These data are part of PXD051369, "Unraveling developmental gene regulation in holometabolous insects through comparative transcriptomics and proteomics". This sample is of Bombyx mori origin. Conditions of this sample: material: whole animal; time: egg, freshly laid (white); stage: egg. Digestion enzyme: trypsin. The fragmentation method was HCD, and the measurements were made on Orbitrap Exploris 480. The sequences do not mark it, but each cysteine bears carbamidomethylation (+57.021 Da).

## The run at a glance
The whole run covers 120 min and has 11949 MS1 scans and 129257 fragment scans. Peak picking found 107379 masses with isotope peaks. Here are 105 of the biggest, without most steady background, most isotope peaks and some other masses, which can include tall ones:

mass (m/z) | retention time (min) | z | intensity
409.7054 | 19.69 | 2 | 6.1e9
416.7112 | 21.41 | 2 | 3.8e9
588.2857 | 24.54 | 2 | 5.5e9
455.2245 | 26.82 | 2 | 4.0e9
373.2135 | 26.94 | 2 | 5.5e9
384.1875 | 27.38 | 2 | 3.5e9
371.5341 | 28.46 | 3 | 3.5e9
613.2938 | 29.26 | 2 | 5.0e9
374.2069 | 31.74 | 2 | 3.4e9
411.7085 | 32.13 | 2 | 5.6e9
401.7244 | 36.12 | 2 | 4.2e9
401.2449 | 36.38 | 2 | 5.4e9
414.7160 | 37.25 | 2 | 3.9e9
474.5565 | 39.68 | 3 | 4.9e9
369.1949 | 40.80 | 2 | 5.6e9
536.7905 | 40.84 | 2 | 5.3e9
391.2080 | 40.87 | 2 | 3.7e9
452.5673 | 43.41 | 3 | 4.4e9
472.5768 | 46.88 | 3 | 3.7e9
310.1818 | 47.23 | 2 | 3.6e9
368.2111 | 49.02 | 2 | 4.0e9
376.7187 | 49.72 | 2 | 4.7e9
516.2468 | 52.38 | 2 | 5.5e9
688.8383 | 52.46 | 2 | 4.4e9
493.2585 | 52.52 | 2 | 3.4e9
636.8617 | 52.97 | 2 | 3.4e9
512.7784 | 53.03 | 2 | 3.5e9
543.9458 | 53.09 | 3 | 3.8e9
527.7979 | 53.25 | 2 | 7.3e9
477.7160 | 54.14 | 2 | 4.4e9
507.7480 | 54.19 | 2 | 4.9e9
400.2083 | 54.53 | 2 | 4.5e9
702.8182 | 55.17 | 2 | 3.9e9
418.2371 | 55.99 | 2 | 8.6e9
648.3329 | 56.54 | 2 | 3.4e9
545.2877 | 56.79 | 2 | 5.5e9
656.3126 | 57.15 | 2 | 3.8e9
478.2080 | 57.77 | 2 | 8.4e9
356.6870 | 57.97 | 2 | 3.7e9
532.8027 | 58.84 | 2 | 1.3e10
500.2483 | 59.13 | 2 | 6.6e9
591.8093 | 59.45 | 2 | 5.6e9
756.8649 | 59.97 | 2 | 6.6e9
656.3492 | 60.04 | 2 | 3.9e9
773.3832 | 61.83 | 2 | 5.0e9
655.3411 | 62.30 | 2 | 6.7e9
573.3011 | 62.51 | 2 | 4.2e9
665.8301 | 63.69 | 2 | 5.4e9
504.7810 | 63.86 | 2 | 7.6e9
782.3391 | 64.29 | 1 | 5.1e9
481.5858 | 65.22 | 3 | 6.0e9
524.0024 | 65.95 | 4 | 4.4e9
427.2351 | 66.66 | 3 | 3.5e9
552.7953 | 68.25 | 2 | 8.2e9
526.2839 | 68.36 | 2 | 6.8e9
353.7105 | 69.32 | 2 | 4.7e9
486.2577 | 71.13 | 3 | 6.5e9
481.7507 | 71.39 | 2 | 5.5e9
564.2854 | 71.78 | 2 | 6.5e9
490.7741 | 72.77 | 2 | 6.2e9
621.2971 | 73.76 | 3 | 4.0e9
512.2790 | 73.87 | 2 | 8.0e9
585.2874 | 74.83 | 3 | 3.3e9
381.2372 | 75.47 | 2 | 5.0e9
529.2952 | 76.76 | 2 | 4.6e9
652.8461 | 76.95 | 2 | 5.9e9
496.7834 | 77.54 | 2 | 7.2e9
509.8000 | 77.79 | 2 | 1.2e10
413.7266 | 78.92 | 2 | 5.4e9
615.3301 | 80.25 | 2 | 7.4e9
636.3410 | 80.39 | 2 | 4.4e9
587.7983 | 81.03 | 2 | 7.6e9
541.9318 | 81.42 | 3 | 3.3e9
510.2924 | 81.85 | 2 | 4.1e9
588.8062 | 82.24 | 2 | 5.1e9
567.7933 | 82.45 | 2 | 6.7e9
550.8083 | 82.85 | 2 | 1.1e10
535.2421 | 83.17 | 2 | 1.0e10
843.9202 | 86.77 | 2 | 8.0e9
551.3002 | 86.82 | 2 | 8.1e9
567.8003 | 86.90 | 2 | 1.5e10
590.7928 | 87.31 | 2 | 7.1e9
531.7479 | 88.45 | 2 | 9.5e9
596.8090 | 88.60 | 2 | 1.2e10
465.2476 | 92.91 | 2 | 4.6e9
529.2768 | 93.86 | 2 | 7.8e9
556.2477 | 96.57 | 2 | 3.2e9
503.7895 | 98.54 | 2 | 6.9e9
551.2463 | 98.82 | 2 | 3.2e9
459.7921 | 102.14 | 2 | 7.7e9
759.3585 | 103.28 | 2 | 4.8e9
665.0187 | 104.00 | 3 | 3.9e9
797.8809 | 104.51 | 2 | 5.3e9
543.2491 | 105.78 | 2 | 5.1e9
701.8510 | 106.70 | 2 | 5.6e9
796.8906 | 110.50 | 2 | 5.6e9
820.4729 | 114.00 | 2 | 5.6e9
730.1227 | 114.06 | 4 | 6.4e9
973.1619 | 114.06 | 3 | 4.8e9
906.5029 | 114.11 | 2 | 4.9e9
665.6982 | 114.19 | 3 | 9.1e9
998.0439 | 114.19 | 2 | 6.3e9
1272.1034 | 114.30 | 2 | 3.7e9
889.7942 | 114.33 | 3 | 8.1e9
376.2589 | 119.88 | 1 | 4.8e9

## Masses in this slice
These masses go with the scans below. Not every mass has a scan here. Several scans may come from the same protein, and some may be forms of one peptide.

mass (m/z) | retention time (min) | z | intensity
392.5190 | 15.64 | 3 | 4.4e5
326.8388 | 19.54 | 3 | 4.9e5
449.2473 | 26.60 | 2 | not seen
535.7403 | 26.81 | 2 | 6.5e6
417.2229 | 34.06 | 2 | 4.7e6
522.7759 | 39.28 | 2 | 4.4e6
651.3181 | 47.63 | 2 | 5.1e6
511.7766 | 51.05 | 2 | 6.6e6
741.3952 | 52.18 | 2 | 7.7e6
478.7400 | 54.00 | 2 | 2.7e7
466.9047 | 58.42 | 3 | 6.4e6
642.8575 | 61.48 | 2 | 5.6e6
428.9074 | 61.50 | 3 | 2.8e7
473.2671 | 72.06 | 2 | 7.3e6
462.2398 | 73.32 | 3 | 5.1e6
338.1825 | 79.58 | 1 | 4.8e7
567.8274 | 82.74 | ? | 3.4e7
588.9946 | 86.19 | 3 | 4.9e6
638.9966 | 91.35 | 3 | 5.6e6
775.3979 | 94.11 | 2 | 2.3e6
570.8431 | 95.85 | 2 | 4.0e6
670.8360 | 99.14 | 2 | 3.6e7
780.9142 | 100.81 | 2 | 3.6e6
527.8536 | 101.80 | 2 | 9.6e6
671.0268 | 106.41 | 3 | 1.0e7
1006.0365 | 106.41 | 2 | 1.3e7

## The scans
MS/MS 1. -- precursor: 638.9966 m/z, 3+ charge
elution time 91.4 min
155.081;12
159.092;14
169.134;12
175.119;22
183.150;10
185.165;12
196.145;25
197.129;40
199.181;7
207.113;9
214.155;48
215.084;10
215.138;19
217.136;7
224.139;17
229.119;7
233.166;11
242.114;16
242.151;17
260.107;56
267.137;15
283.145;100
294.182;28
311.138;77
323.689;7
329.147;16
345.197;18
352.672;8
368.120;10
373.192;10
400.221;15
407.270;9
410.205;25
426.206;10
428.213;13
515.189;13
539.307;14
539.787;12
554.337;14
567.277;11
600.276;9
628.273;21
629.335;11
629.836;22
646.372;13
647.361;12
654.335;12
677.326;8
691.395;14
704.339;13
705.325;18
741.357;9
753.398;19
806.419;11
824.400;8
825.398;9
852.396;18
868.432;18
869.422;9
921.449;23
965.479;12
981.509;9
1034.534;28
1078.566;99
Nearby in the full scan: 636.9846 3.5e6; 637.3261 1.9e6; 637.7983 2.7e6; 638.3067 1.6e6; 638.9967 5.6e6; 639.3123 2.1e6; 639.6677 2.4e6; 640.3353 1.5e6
Assignments: 175.119 [y1], 539.307 [y4], 654.335 [y5], 753.398 [y6], 868.432 [y7], 981.509 [y8], 1078.566 [y9], 539.787 [y9^2+], 311.138 [b2], 410.205 [b3], 426.206 [y7-17^2+], 283.145 [a2], 242.114 [internal PGS], 329.147 [internal PGSS], 428.213 [internal PGSSV]
Leading candidate: FYVPGSSVPIDVDVQHR (prob. 0.99)

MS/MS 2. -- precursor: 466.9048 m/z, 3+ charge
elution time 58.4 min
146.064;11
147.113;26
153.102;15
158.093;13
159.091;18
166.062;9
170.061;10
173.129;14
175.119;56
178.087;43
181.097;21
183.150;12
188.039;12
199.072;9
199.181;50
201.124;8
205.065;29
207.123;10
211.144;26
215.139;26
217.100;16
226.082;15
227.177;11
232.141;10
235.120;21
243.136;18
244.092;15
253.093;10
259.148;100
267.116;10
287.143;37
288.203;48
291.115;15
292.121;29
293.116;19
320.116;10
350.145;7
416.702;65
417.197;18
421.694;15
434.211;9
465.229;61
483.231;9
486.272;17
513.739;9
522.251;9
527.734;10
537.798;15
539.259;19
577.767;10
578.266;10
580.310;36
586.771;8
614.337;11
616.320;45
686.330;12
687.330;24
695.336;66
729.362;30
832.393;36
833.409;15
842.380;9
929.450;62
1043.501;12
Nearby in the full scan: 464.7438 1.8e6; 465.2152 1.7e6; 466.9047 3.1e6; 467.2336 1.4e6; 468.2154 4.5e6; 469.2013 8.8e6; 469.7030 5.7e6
Assignments: 175.119 [y1], 288.203 [y2], 580.310 [y4], 695.336 [y5], 832.393 [y6], 416.702 [y6^2+], 929.450 [y7], 465.229 [y7^2+], 1043.501 [y8], 522.251 [y8^2+], 586.771 [y9^2+], 227.177 [b2], 158.093 [y1-17], 513.739 [y8-17^2+], 577.767 [y9-18^2+], 199.181 [a2], 350.145 [internal PHD], 578.266 [y9-18^2+ M+1]
Leading candidate: ILENPHDYELR (prob. 0.99)

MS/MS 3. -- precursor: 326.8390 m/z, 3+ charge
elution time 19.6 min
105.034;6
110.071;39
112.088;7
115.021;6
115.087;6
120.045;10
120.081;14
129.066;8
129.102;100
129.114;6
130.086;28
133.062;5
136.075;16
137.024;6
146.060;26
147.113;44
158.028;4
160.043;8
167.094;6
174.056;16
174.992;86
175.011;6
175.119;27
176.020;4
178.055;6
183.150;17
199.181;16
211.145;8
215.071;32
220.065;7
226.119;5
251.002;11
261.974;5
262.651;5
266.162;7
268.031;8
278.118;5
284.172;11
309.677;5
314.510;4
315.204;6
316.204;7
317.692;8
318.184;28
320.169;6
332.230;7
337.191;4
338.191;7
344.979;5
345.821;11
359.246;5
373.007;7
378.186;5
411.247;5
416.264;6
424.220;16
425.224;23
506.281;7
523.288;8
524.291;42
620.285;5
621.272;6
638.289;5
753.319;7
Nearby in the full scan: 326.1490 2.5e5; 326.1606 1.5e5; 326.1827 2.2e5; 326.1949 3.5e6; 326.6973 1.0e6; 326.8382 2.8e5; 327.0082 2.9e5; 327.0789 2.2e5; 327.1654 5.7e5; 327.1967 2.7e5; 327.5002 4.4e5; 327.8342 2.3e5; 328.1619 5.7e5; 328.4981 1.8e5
Assignments: no ion series assigned
Leading candidate: unknown

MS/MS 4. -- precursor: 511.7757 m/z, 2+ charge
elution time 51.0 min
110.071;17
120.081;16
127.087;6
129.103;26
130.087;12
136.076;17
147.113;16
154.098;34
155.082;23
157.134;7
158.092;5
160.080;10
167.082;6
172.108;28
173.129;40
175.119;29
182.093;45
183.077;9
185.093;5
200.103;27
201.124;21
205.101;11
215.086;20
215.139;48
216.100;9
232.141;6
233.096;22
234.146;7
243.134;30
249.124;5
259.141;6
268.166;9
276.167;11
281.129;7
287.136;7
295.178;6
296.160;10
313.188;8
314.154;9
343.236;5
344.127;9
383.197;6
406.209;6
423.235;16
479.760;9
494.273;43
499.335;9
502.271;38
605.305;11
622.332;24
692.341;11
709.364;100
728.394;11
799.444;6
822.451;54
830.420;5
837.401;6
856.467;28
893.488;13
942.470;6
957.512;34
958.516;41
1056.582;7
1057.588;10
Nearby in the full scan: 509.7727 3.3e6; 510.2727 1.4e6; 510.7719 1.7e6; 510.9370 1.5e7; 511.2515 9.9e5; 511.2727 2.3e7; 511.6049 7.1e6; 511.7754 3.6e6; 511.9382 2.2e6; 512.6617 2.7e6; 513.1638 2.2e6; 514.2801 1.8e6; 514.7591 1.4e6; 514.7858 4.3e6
Assignments: 175.119 [y1], 276.167 [y2], 423.235 [y3], 494.273 [y4], 622.332 [y5], 709.364 [y6], 822.451 [y7], 893.488 [y8], 200.103 [b2], 313.188 [b3], 158.092 [y1-17], 259.141 [y2-17], 406.209 [y3-17], 605.305 [y5-17], 692.341 [y6-17], 182.093 [b2-18], 183.077 [b2-17], 295.178 [b3-18], 296.160 [b3-17], 383.197 [b4-17], 172.108 [a2], 502.271 [parent-18^2+], 173.129 [internal IS-28], 201.124 [internal IS], 216.100 [internal SQ], 249.124 [internal FT], 287.136 [internal SQA], 120.081 [immonium F]
Leading candidate: QAISQAFTR at M+1 (prob. 0.99)

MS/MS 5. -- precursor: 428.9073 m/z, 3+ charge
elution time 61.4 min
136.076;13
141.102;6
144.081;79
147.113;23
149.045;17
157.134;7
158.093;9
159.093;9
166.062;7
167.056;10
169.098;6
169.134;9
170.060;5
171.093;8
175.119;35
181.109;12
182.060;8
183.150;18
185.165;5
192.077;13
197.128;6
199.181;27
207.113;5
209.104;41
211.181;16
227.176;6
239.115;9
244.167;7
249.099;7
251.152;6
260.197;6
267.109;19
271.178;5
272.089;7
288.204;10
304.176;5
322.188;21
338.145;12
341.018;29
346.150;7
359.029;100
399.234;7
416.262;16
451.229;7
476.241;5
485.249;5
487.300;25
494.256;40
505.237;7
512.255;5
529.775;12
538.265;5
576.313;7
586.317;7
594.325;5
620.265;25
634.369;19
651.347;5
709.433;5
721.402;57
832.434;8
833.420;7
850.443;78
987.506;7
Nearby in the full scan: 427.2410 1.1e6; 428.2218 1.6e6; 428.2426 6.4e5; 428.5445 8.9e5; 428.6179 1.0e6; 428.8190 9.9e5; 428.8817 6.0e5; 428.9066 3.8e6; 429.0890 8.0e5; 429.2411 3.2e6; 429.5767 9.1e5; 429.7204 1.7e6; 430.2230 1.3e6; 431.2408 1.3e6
Assignments: 175.119 [y1], 288.204 [y2], 416.262 [y3], 487.300 [y4], 634.369 [y5], 721.402 [y6], 850.443 [y7], 987.506 [y8], 494.256 [y8^2+], 529.775 [y9^2+], 586.317 [y10^2+], 227.176 [b2], 651.347 [b6], 158.093 [y1-17], 271.178 [y2-17], 399.234 [y3-17], 832.434 [y7-18], 833.420 [y7-17], 485.249 [y8-18^2+], 199.181 [a2], 322.188 [internal LAH], 338.145 [internal AHE], 451.229 [internal LAHE]
Leading candidate: ILAHESFAQLR (prob. 0.99)

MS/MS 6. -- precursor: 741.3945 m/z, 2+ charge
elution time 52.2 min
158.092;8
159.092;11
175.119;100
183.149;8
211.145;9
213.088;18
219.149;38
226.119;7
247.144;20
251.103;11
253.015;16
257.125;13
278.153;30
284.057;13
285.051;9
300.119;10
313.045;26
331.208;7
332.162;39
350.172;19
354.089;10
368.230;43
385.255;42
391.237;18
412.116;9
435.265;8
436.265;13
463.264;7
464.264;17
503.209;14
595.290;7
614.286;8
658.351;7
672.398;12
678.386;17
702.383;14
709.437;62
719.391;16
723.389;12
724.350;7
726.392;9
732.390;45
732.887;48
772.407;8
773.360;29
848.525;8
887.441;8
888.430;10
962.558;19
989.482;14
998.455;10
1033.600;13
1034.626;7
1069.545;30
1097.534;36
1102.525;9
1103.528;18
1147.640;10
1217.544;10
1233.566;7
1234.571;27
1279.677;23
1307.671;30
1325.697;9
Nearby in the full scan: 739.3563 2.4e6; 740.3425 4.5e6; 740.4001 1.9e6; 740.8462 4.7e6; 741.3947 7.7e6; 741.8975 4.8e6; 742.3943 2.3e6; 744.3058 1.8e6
Assignments: 175.119 [y1], 385.255 [y3], 709.437 [y6], 503.209 [b5], 773.360 [b7], 1097.534 [b10], 1307.671 [b12], 158.092 [y1-17], 368.230 [y3-17], 962.558 [y8-17], 1033.600 [y9-17], 1147.640 [y10-17], 213.088 [b2-18], 300.119 [b3-18], 1069.545 [a10], 1279.677 [a12], 732.390 [parent-18^2+], 732.887 [parent-17^2+], 183.149 [internal PL-28], 211.145 [internal PL], 226.119 [internal PQ]
Leading candidate: [+42.0106]-STSNANRPQVPLR (prob. 0.90)

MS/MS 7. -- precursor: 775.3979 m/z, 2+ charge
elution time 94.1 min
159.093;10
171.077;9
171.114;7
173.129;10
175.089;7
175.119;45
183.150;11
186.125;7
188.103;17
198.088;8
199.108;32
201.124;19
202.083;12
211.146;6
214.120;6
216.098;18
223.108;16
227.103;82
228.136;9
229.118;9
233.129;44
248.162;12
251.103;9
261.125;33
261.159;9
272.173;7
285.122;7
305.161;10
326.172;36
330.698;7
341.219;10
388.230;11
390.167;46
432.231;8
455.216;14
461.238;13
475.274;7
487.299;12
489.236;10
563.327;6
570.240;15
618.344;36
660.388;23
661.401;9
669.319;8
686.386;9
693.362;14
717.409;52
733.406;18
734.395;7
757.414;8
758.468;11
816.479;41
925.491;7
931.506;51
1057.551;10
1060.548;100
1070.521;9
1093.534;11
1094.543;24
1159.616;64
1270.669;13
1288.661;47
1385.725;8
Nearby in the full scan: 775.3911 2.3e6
Assignments: no ion series assigned
Leading candidate: no confident match

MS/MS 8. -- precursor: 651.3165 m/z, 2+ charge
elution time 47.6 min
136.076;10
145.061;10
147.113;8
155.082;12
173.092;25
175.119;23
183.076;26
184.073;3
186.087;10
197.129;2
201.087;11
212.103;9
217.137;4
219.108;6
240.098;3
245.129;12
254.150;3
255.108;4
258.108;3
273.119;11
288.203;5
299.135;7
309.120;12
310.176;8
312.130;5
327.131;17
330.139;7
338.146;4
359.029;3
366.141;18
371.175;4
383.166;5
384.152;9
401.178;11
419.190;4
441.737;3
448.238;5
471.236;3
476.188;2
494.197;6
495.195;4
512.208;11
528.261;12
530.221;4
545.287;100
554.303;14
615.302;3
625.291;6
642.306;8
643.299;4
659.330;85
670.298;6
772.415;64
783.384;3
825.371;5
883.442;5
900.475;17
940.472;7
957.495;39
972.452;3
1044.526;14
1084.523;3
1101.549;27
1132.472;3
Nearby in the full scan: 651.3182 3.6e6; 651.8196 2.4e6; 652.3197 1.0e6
Assignments: 175.119 [y1], 288.203 [y2], 448.238 [y3], 545.287 [y4], 659.330 [y5], 772.415 [y6], 900.475 [y7], 957.495 [y8], 1044.526 [y9], 1101.549 [y10], 201.087 [b2], 258.108 [b3], 530.221 [b6], 643.299 [b7], 528.261 [y4-17], 883.442 [y7-17], 940.472 [y8-17], 1084.523 [y10-17], 183.076 [b2-18], 240.098 [b3-18], 327.131 [b4-18], 384.152 [b5-18], 512.208 [b6-18], 625.291 [b7-18], 173.092 [a2], 642.306 [parent-18^2+], 145.061 [internal GS], 186.087 [internal GQ], 212.103 [internal NP], 255.108 [internal SGQ-18], 273.119 [internal SGQ], 330.139 [internal GSGQ], 371.175 [internal PCI]
Leading candidate: EAGSGQINPCIR (prob. 0.99)

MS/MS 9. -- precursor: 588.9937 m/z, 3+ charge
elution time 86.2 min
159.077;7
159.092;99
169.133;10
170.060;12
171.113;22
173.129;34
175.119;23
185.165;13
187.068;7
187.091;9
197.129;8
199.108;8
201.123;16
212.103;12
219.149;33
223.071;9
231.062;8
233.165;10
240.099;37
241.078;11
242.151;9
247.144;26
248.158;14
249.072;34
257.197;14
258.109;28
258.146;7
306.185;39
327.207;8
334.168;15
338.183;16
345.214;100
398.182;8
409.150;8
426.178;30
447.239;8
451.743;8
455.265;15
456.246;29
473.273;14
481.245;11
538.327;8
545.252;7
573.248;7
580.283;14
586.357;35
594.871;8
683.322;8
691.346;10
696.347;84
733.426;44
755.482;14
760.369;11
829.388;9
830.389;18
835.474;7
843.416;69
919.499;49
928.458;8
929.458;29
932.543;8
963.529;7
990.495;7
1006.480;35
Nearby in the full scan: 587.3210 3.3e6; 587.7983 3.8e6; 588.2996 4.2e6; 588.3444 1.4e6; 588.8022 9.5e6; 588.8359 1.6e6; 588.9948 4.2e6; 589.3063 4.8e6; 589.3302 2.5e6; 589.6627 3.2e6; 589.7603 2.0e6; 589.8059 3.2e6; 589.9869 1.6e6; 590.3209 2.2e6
Assignments: no ion series assigned
Leading candidate: unidentified
Some peaks fit a peptide that may have been co-isolated: EQWFLQPTK, charge 2, m/z 588.80; its peaks: 248.158 [y2], 258.109 [b2], 345.214 [y3], 473.273 [y4], 586.357 [y5], 733.426 [y6], 919.499 [y7], 929.458 [b7]

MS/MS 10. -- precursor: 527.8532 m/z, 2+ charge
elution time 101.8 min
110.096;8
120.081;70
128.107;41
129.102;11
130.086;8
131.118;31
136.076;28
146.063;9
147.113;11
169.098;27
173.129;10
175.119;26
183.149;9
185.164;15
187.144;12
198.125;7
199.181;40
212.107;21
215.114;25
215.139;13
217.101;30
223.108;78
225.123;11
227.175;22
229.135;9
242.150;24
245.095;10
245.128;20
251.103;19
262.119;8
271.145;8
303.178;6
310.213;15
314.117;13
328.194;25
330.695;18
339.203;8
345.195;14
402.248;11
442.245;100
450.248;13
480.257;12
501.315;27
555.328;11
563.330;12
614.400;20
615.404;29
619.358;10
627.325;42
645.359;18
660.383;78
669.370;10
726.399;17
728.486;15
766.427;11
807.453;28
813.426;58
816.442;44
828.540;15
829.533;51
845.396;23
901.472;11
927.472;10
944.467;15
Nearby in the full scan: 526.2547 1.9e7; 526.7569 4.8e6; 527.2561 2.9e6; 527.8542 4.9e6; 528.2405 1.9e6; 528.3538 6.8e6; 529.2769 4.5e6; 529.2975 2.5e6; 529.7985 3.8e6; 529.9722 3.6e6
Assignments: 175.119 [y1], 303.178 [y3], 402.248 [y4], 501.315 [y5], 614.400 [y6], 828.540 [y8], 227.175 [b2], 310.213 [b3-18], 199.181 [a2]
Leading candidate: LLTLIVVGAR (prob. 0.90)

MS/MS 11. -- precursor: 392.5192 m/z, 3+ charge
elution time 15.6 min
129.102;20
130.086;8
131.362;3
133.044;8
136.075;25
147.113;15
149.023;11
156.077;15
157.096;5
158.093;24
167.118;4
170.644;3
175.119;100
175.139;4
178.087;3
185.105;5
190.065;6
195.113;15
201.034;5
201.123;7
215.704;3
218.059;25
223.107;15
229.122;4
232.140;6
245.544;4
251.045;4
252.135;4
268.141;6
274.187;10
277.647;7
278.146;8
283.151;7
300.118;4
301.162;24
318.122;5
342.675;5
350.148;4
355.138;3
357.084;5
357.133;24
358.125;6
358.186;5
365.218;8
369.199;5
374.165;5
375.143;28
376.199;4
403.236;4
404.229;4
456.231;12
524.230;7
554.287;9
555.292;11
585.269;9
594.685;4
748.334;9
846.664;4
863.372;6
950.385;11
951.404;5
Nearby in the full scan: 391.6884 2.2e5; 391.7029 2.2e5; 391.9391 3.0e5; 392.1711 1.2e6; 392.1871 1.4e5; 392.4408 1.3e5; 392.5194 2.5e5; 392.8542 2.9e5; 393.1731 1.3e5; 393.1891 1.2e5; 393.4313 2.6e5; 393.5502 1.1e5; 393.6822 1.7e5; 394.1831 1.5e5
Assignments: 175.119 [y1], 232.140 [y2], 369.199 [y3], 185.105 [y3^2+], 456.231 [y4], 585.269 [y5], 748.334 [y6], 863.372 [y7], 950.385 [y8], 524.230 [y9^2+], 157.096 [b3^2+], 158.093 [y1-17], 300.118 [internal PSD], 136.075 [immonium Y]
Leading candidate: KPSDYESHGR (prob. 0.99)

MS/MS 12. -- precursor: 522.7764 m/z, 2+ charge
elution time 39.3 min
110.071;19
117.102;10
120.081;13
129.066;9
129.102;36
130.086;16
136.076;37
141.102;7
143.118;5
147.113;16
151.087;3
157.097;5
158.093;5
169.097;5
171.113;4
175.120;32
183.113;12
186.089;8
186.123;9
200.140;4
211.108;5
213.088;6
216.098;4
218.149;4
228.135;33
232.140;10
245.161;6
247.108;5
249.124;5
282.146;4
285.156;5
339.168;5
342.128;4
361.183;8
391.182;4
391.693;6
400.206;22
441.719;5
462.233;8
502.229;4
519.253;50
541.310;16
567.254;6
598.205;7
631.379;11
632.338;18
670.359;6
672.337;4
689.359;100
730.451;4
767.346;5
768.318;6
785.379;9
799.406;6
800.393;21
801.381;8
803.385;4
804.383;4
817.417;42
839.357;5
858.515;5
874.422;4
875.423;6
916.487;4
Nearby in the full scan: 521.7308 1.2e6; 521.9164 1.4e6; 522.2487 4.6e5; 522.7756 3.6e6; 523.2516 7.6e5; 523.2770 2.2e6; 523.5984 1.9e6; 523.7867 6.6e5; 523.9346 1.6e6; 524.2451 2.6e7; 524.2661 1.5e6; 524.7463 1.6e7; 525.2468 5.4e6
Assignments: 175.120 [y1], 361.183 [y3], 462.233 [y4], 519.253 [y5], 632.338 [y6], 689.359 [y7], 817.417 [y8], 916.487 [y9], 129.066 [b2], 228.135 [b3], 158.093 [y1-17], 502.229 [y5-17], 672.337 [y7-17], 799.406 [y8-18], 800.393 [y8-17], 400.206 [y8-18^2+], 339.168 [b4-17], 200.140 [a3], 143.118 [internal AV-28], 171.113 [internal AV], 186.089 [internal QG], 285.156 [internal VQG]
Leading candidate: GAVQGLGTADR (prob. 0.99)

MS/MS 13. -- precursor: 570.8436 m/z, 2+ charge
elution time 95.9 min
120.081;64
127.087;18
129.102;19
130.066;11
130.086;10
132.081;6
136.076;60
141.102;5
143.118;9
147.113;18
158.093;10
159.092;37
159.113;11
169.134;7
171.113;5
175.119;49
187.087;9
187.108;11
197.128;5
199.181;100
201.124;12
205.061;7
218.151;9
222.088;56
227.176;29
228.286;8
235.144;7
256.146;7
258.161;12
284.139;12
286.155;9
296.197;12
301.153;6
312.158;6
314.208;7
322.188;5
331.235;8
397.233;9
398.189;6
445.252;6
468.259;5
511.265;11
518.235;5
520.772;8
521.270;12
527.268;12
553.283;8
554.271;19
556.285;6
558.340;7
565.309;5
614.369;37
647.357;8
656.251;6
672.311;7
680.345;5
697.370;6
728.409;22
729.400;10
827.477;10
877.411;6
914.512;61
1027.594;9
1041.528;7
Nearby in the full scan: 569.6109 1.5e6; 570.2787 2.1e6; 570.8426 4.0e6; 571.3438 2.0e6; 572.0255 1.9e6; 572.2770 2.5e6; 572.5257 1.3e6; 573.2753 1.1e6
Assignments: 147.113 [y1], 218.151 [y2], 331.235 [y3], 614.369 [y5], 728.409 [y6], 827.477 [y7], 914.512 [y8], 1027.594 [y9], 227.176 [b2], 314.208 [b3], 129.102 [y1-18], 130.086 [y1-17], 201.124 [y2-17], 296.197 [b3-18], 199.181 [a2], 301.153 [internal SVN], 468.259 [internal PWLA], 511.265 [internal NPWL], 159.092 [immonium W]
Leading candidate: LLSVNPWLAK (prob. 0.99)

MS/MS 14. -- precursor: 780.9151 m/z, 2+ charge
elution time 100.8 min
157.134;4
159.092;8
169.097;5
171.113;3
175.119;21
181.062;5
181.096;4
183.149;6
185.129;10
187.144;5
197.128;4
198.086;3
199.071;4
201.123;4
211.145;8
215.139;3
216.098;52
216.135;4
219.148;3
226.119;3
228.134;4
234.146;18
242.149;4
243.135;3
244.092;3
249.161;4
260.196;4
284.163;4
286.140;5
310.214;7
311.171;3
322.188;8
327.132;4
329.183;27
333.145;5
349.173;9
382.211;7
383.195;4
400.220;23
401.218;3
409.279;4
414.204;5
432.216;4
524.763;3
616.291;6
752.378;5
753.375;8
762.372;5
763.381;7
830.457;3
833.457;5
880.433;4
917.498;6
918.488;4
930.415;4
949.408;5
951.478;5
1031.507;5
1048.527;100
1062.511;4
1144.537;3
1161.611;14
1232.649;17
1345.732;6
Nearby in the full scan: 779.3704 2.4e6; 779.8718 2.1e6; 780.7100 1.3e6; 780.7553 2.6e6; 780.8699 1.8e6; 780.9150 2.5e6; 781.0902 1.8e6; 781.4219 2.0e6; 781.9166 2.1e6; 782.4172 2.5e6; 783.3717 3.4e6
Assignments: 175.119 [y1], 322.188 [y2], 752.378 [y6], 880.433 [y7], 951.478 [y8], 1048.527 [y9], 524.763 [y9^2+], 1161.611 [y10], 1232.649 [y11], 1345.732 [y12], 216.098 [b2], 329.183 [b3], 400.220 [b4], 1031.507 [y9-17], 198.086 [b2-18], 199.071 [b2-17], 311.171 [b3-18], 382.211 [b4-18], 383.195 [b4-17], 157.134 [internal IA-28], 169.097 [internal PA], 183.149 [internal LP-28], 185.129 [internal IA], 211.145 [internal LP], 215.139 [internal IE-28], 242.149 [internal QI], 243.135 [internal IE]
Leading candidate: SQIALPAQGMIEFR (prob. 0.99)

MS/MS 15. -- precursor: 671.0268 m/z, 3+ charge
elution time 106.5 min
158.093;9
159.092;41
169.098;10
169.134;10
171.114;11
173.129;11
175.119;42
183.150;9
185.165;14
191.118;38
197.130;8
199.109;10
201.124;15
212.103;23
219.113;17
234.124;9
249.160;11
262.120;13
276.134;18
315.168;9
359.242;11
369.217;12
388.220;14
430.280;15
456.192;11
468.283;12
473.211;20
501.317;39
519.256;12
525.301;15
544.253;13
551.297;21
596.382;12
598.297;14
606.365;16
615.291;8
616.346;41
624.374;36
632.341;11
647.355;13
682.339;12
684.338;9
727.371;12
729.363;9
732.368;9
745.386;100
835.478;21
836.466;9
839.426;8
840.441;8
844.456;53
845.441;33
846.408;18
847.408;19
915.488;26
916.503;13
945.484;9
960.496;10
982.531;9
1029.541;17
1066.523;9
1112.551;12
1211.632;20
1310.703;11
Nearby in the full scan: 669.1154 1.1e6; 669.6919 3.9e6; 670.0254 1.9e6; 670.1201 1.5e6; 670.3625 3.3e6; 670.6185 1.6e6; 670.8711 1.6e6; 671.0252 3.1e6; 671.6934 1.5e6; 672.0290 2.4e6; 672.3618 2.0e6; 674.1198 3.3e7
Assignments: 175.119 [y1], 359.242 [y3], 430.280 [y4], 501.317 [y5], 616.346 [y6], 745.386 [y7], 844.456 [y8], 915.488 [y9], 1029.541 [y10], 169.098 [b2], 369.217 [b4], 468.283 [b5], 525.301 [b6], 624.374 [b7], 835.478 [b9], 982.531 [b10], 158.093 [y1-17], 727.371 [y7-18], 606.365 [b7-18], 596.382 [a7], 169.134 [internal VP-28], 171.114 [internal AV], 173.129 [internal TV-28], 197.130 [internal VP], 199.109 [internal PT], 201.124 [internal TV], 212.103 [internal PN], 234.124 [internal NF-28], 262.120 [internal NF], 544.253 [internal PNFNA]
Leading candidate: APTVVGVPNFNAVEDAAALR (prob. 0.99)

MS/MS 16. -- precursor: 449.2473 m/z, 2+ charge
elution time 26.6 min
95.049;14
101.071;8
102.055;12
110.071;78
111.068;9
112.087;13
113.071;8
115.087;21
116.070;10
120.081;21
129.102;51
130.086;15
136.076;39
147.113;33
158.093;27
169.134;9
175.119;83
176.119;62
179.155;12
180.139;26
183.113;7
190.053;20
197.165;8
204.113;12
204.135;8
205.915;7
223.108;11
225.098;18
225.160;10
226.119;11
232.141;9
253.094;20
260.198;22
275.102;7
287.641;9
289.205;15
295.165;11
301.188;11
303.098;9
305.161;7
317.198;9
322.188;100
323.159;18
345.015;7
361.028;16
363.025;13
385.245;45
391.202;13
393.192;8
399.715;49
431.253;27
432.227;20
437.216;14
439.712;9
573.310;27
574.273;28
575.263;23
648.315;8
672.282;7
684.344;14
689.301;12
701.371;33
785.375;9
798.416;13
Assignments: 175.119 [y1], 232.141 [y2], 573.310 [y5], 701.371 [y6], 798.416 [y7], 399.715 [y7^2+], 158.093 [y1-17], 684.344 [y6-17], 391.202 [y7-17^2+], 169.134 [a2], 101.071 [immonium Q], 112.087 [immonium R-17]
Leading candidate: VPQNNIGR (prob. 0.99)

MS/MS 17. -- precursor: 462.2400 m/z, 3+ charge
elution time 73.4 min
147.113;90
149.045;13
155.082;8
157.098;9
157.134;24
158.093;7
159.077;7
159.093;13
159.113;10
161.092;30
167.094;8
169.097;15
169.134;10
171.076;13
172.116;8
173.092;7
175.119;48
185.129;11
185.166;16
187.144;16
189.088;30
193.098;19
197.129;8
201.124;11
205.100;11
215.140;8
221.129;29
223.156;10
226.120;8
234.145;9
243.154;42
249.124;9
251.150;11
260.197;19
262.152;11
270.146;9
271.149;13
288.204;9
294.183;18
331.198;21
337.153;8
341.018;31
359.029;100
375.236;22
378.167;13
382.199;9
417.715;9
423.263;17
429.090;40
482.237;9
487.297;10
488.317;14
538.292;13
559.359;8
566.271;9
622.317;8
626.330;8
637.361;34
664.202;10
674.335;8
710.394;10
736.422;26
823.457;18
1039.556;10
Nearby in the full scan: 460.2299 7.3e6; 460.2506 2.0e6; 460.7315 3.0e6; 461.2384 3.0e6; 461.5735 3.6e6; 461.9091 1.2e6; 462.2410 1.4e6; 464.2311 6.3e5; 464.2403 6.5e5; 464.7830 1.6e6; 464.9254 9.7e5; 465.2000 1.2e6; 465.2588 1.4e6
Assignments: 147.113 [y1], 622.317 [y5], 251.150 [b2], 626.330 [b5], 382.199 [b6^2+], 417.715 [b7^2+], 482.237 [b8^2+], 223.156 [a2]
Leading candidate: HLDIFHAEFQK (prob. 0.90)

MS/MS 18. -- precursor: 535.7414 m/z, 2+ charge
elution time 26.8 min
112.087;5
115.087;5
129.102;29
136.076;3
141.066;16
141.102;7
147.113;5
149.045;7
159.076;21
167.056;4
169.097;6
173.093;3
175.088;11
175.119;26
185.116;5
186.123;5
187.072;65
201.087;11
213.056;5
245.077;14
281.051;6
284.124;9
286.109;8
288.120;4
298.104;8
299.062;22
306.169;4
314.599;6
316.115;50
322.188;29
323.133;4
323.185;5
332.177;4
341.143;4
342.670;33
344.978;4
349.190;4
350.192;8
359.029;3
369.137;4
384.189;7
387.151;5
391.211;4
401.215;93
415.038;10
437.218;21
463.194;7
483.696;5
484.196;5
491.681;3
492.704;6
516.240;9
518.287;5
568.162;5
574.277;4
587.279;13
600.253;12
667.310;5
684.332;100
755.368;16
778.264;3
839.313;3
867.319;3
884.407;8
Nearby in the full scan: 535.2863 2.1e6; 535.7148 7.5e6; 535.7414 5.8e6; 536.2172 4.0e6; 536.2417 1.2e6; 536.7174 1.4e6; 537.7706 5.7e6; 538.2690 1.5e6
Assignments: 175.119 [y1], 401.215 [y3], 516.240 [y4], 587.279 [y5], 684.332 [y6], 342.670 [y6^2+], 755.368 [y7], 884.407 [y8], 187.072 [b2], 316.115 [b3], 387.151 [b4], 384.189 [y3-17], 667.310 [y6-17], 298.104 [b3-18], 369.137 [b4-18], 159.076 [a2], 288.120 [a3], 141.102 [internal AP-28], 169.097 [internal AP], 173.093 [internal EA-28], 201.087 [internal EA], 245.077 [internal DE], 284.124 [internal PAD], 112.087 [immonium R-17]
Leading candidate: ADEAPADPER (prob. 0.99)

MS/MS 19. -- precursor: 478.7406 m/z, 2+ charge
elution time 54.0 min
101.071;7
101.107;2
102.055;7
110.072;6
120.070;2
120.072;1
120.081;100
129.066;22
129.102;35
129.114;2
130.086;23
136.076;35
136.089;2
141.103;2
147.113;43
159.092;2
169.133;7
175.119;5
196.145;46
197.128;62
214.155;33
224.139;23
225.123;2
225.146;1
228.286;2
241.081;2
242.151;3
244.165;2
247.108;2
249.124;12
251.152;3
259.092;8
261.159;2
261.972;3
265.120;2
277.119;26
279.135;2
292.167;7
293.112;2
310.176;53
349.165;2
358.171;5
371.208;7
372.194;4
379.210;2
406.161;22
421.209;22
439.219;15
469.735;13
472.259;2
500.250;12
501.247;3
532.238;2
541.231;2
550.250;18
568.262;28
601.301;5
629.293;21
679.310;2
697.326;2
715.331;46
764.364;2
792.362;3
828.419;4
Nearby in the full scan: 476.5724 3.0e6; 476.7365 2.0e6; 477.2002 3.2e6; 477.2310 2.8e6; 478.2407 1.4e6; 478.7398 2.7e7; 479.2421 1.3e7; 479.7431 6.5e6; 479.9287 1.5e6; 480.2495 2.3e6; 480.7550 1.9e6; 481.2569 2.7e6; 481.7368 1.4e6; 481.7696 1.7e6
Assignments: 147.113 [y1], 310.176 [y2], 439.219 [y3], 568.262 [y4], 715.331 [y5], 358.171 [y5^2+], 828.419 [y6], 242.151 [b2], 129.102 [y1-18], 130.086 [y1-17], 292.167 [y2-18], 421.209 [y3-18], 550.250 [y4-18], 697.326 [y5-18], 349.165 [y5-18^2+], 224.139 [b2-18], 225.123 [b2-17], 371.208 [b3-18], 372.194 [b3-17], 500.250 [b4-18], 629.293 [b5-18], 792.362 [b6-18], 101.071 [a1], 214.155 [a2], 469.735 [parent-18^2+], 241.081 [internal EE-18], 249.124 [internal FE-28], 259.092 [internal EE], 261.159 [internal IF], 265.120 [internal EY-28], 277.119 [internal FE], 293.112 [internal EY], 406.161 [internal FEE], 101.107 [immonium K], 102.055 [immonium E], 120.081 [immonium F], 136.076 [immonium Y]
Leading candidate: QIFEEYK (prob. 0.99)

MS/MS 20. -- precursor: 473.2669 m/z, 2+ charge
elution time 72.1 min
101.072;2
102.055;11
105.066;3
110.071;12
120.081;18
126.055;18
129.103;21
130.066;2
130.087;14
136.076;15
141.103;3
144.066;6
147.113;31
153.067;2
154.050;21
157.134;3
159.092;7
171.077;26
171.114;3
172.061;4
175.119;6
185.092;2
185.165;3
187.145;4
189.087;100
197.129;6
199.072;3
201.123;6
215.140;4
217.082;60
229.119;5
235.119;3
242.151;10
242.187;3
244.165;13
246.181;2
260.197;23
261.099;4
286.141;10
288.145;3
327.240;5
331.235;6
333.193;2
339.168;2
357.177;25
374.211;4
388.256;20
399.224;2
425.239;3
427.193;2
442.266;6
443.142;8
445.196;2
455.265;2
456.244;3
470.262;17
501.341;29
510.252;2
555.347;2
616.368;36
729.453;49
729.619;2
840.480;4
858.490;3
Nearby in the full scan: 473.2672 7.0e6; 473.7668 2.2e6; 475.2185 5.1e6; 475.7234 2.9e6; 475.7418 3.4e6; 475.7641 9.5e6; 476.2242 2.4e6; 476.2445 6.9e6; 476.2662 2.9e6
Assignments: 147.113 [y1], 260.197 [y2], 331.235 [y3], 388.256 [y4], 501.341 [y5], 616.368 [y6], 729.453 [y7], 858.490 [y8], 217.082 [b2], 445.196 [b4], 129.103 [y1-18], 130.087 [y1-17], 242.187 [y2-18], 840.480 [y8-18], 199.072 [b2-18], 189.087 [a2], 171.114 [internal LG], 201.123 [internal LD-28], 229.119 [internal LD], 242.151 [internal LGA], 286.141 [internal DLG], 357.177 [internal DLGA], 399.224 [internal LDLG], 102.055 [immonium E]
Leading candidate: SELDLGAIK (prob. 0.99)

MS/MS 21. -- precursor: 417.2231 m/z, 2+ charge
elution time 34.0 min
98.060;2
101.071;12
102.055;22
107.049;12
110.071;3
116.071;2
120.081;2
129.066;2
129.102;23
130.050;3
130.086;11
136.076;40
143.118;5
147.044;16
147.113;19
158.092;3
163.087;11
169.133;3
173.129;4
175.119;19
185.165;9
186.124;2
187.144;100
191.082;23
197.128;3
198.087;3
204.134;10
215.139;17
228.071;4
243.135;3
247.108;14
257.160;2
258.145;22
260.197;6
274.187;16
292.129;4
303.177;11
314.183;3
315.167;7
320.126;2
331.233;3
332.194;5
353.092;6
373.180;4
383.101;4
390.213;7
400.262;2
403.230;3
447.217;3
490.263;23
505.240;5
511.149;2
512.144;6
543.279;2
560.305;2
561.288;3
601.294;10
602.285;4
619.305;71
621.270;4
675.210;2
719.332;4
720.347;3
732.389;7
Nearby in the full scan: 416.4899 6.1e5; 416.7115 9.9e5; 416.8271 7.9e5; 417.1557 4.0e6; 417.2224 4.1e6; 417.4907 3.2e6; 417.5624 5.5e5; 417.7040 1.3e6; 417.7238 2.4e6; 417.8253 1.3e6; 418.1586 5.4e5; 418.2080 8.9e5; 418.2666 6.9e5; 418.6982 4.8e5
Assignments: 175.119 [y1], 274.187 [y2], 403.230 [y3], 490.263 [y4], 619.305 [y5], 732.389 [y6], 215.139 [b2], 158.092 [y1-17], 257.160 [y2-17], 601.294 [y5-18], 197.128 [b2-18], 187.144 [a2], 243.135 [internal LE], 102.055 [immonium E]
Leading candidate: TLESEVR (prob. 0.98)

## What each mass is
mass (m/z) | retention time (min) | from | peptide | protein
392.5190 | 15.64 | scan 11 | KPSDYESHGR | Peptide-N(4)-(N-acetyl-beta-glucosaminyl)asparagine amidase (A0A8R2M3U6)
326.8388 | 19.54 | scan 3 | unassigned | -
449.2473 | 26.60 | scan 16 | VPQNNIGR | Cullin-1 (A0A8R1WRU8)
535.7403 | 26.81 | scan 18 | ADEAPADPER | Annexin (A0A8R2CA47)
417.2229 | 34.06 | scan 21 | TLESEVR | Annexin (A0A8R2CA47)
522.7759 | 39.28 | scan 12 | GAVQGLGTADR | Annexin (A0A8R2CA47)
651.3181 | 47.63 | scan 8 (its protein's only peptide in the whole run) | EAGSGQINPCIR | CDGSH iron-sulfur domain-containing protein 2 homologue (A0A8R2AKM5) (rests on one peptide)
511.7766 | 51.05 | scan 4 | QAISQAFTR at M+1 | Annexin (A0A8R2CA47)
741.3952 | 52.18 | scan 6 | [+42.0106]-STSNANRPQVPLR | Cullin-1 (A0A8R1WRU8)
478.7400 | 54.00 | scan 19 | QIFEEYK | Annexin (A0A8R2CA47)
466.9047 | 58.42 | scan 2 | ILENPHDYELR | Peptide-N(4)-(N-acetyl-beta-glucosaminyl)asparagine amidase (A0A8R2M3U6)
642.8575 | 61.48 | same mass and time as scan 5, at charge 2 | ILAHESFAQLR | Annexin (A0A8R2CA47)
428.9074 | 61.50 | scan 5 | ILAHESFAQLR | Annexin (A0A8R2CA47)
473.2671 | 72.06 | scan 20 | SELDLGAIK | Annexin (A0A8R2CA47)
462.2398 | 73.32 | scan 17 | HLDIFHAEFQK | Cullin-1 (A0A8R1WRU8)
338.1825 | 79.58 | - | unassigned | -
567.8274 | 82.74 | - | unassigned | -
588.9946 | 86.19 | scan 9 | unassigned | -
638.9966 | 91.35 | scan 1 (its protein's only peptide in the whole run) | FYVPGSSVPIDVDVQHR | Yellow-d (A0A8R2C5V1) (rests on one peptide)
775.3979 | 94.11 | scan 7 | unassigned | -
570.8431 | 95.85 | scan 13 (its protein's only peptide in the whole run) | LLSVNPWLAK | phosphatidylserine decarboxylase (A0A8R2AJZ8) (rests on one peptide)
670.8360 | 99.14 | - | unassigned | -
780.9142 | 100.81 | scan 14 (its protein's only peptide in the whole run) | SQIALPAQGMIEFR | Transcriptional activator protein Pur-beta (A0A8R2HLL2) (rests on one peptide)
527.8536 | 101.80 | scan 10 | LLTLIVVGAR | a variant or close relative of Annexin (A0A8R2CA47)
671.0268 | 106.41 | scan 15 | APTVVGVPNFNAVEDAAALR | Annexin (A0A8R2CA47)
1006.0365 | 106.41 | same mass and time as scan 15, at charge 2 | APTVVGVPNFNAVEDAAALR | Annexin (A0A8R2CA47)

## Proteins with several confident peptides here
- Scans 2 and 11: 2 peptides of Peptide-N(4)-(N-acetyl-beta-glucosaminyl)asparagine amidase (A0A8R2M3U6). These scans cover residues 34-44 and 415-424 of its 617 residues.
- Scans 4, 5, 10, 12, 15, 18, 19, 20 and 21: 9 peptides of Annexin (778459, A0A8R2CA47) or of its close relatives.
- Scans 6, 16 and 17: 3 peptides of Cullin-1 (A0A8R1WRU8). These scans cover residues 2-14, 68-75 and 310-320 of its 784 residues.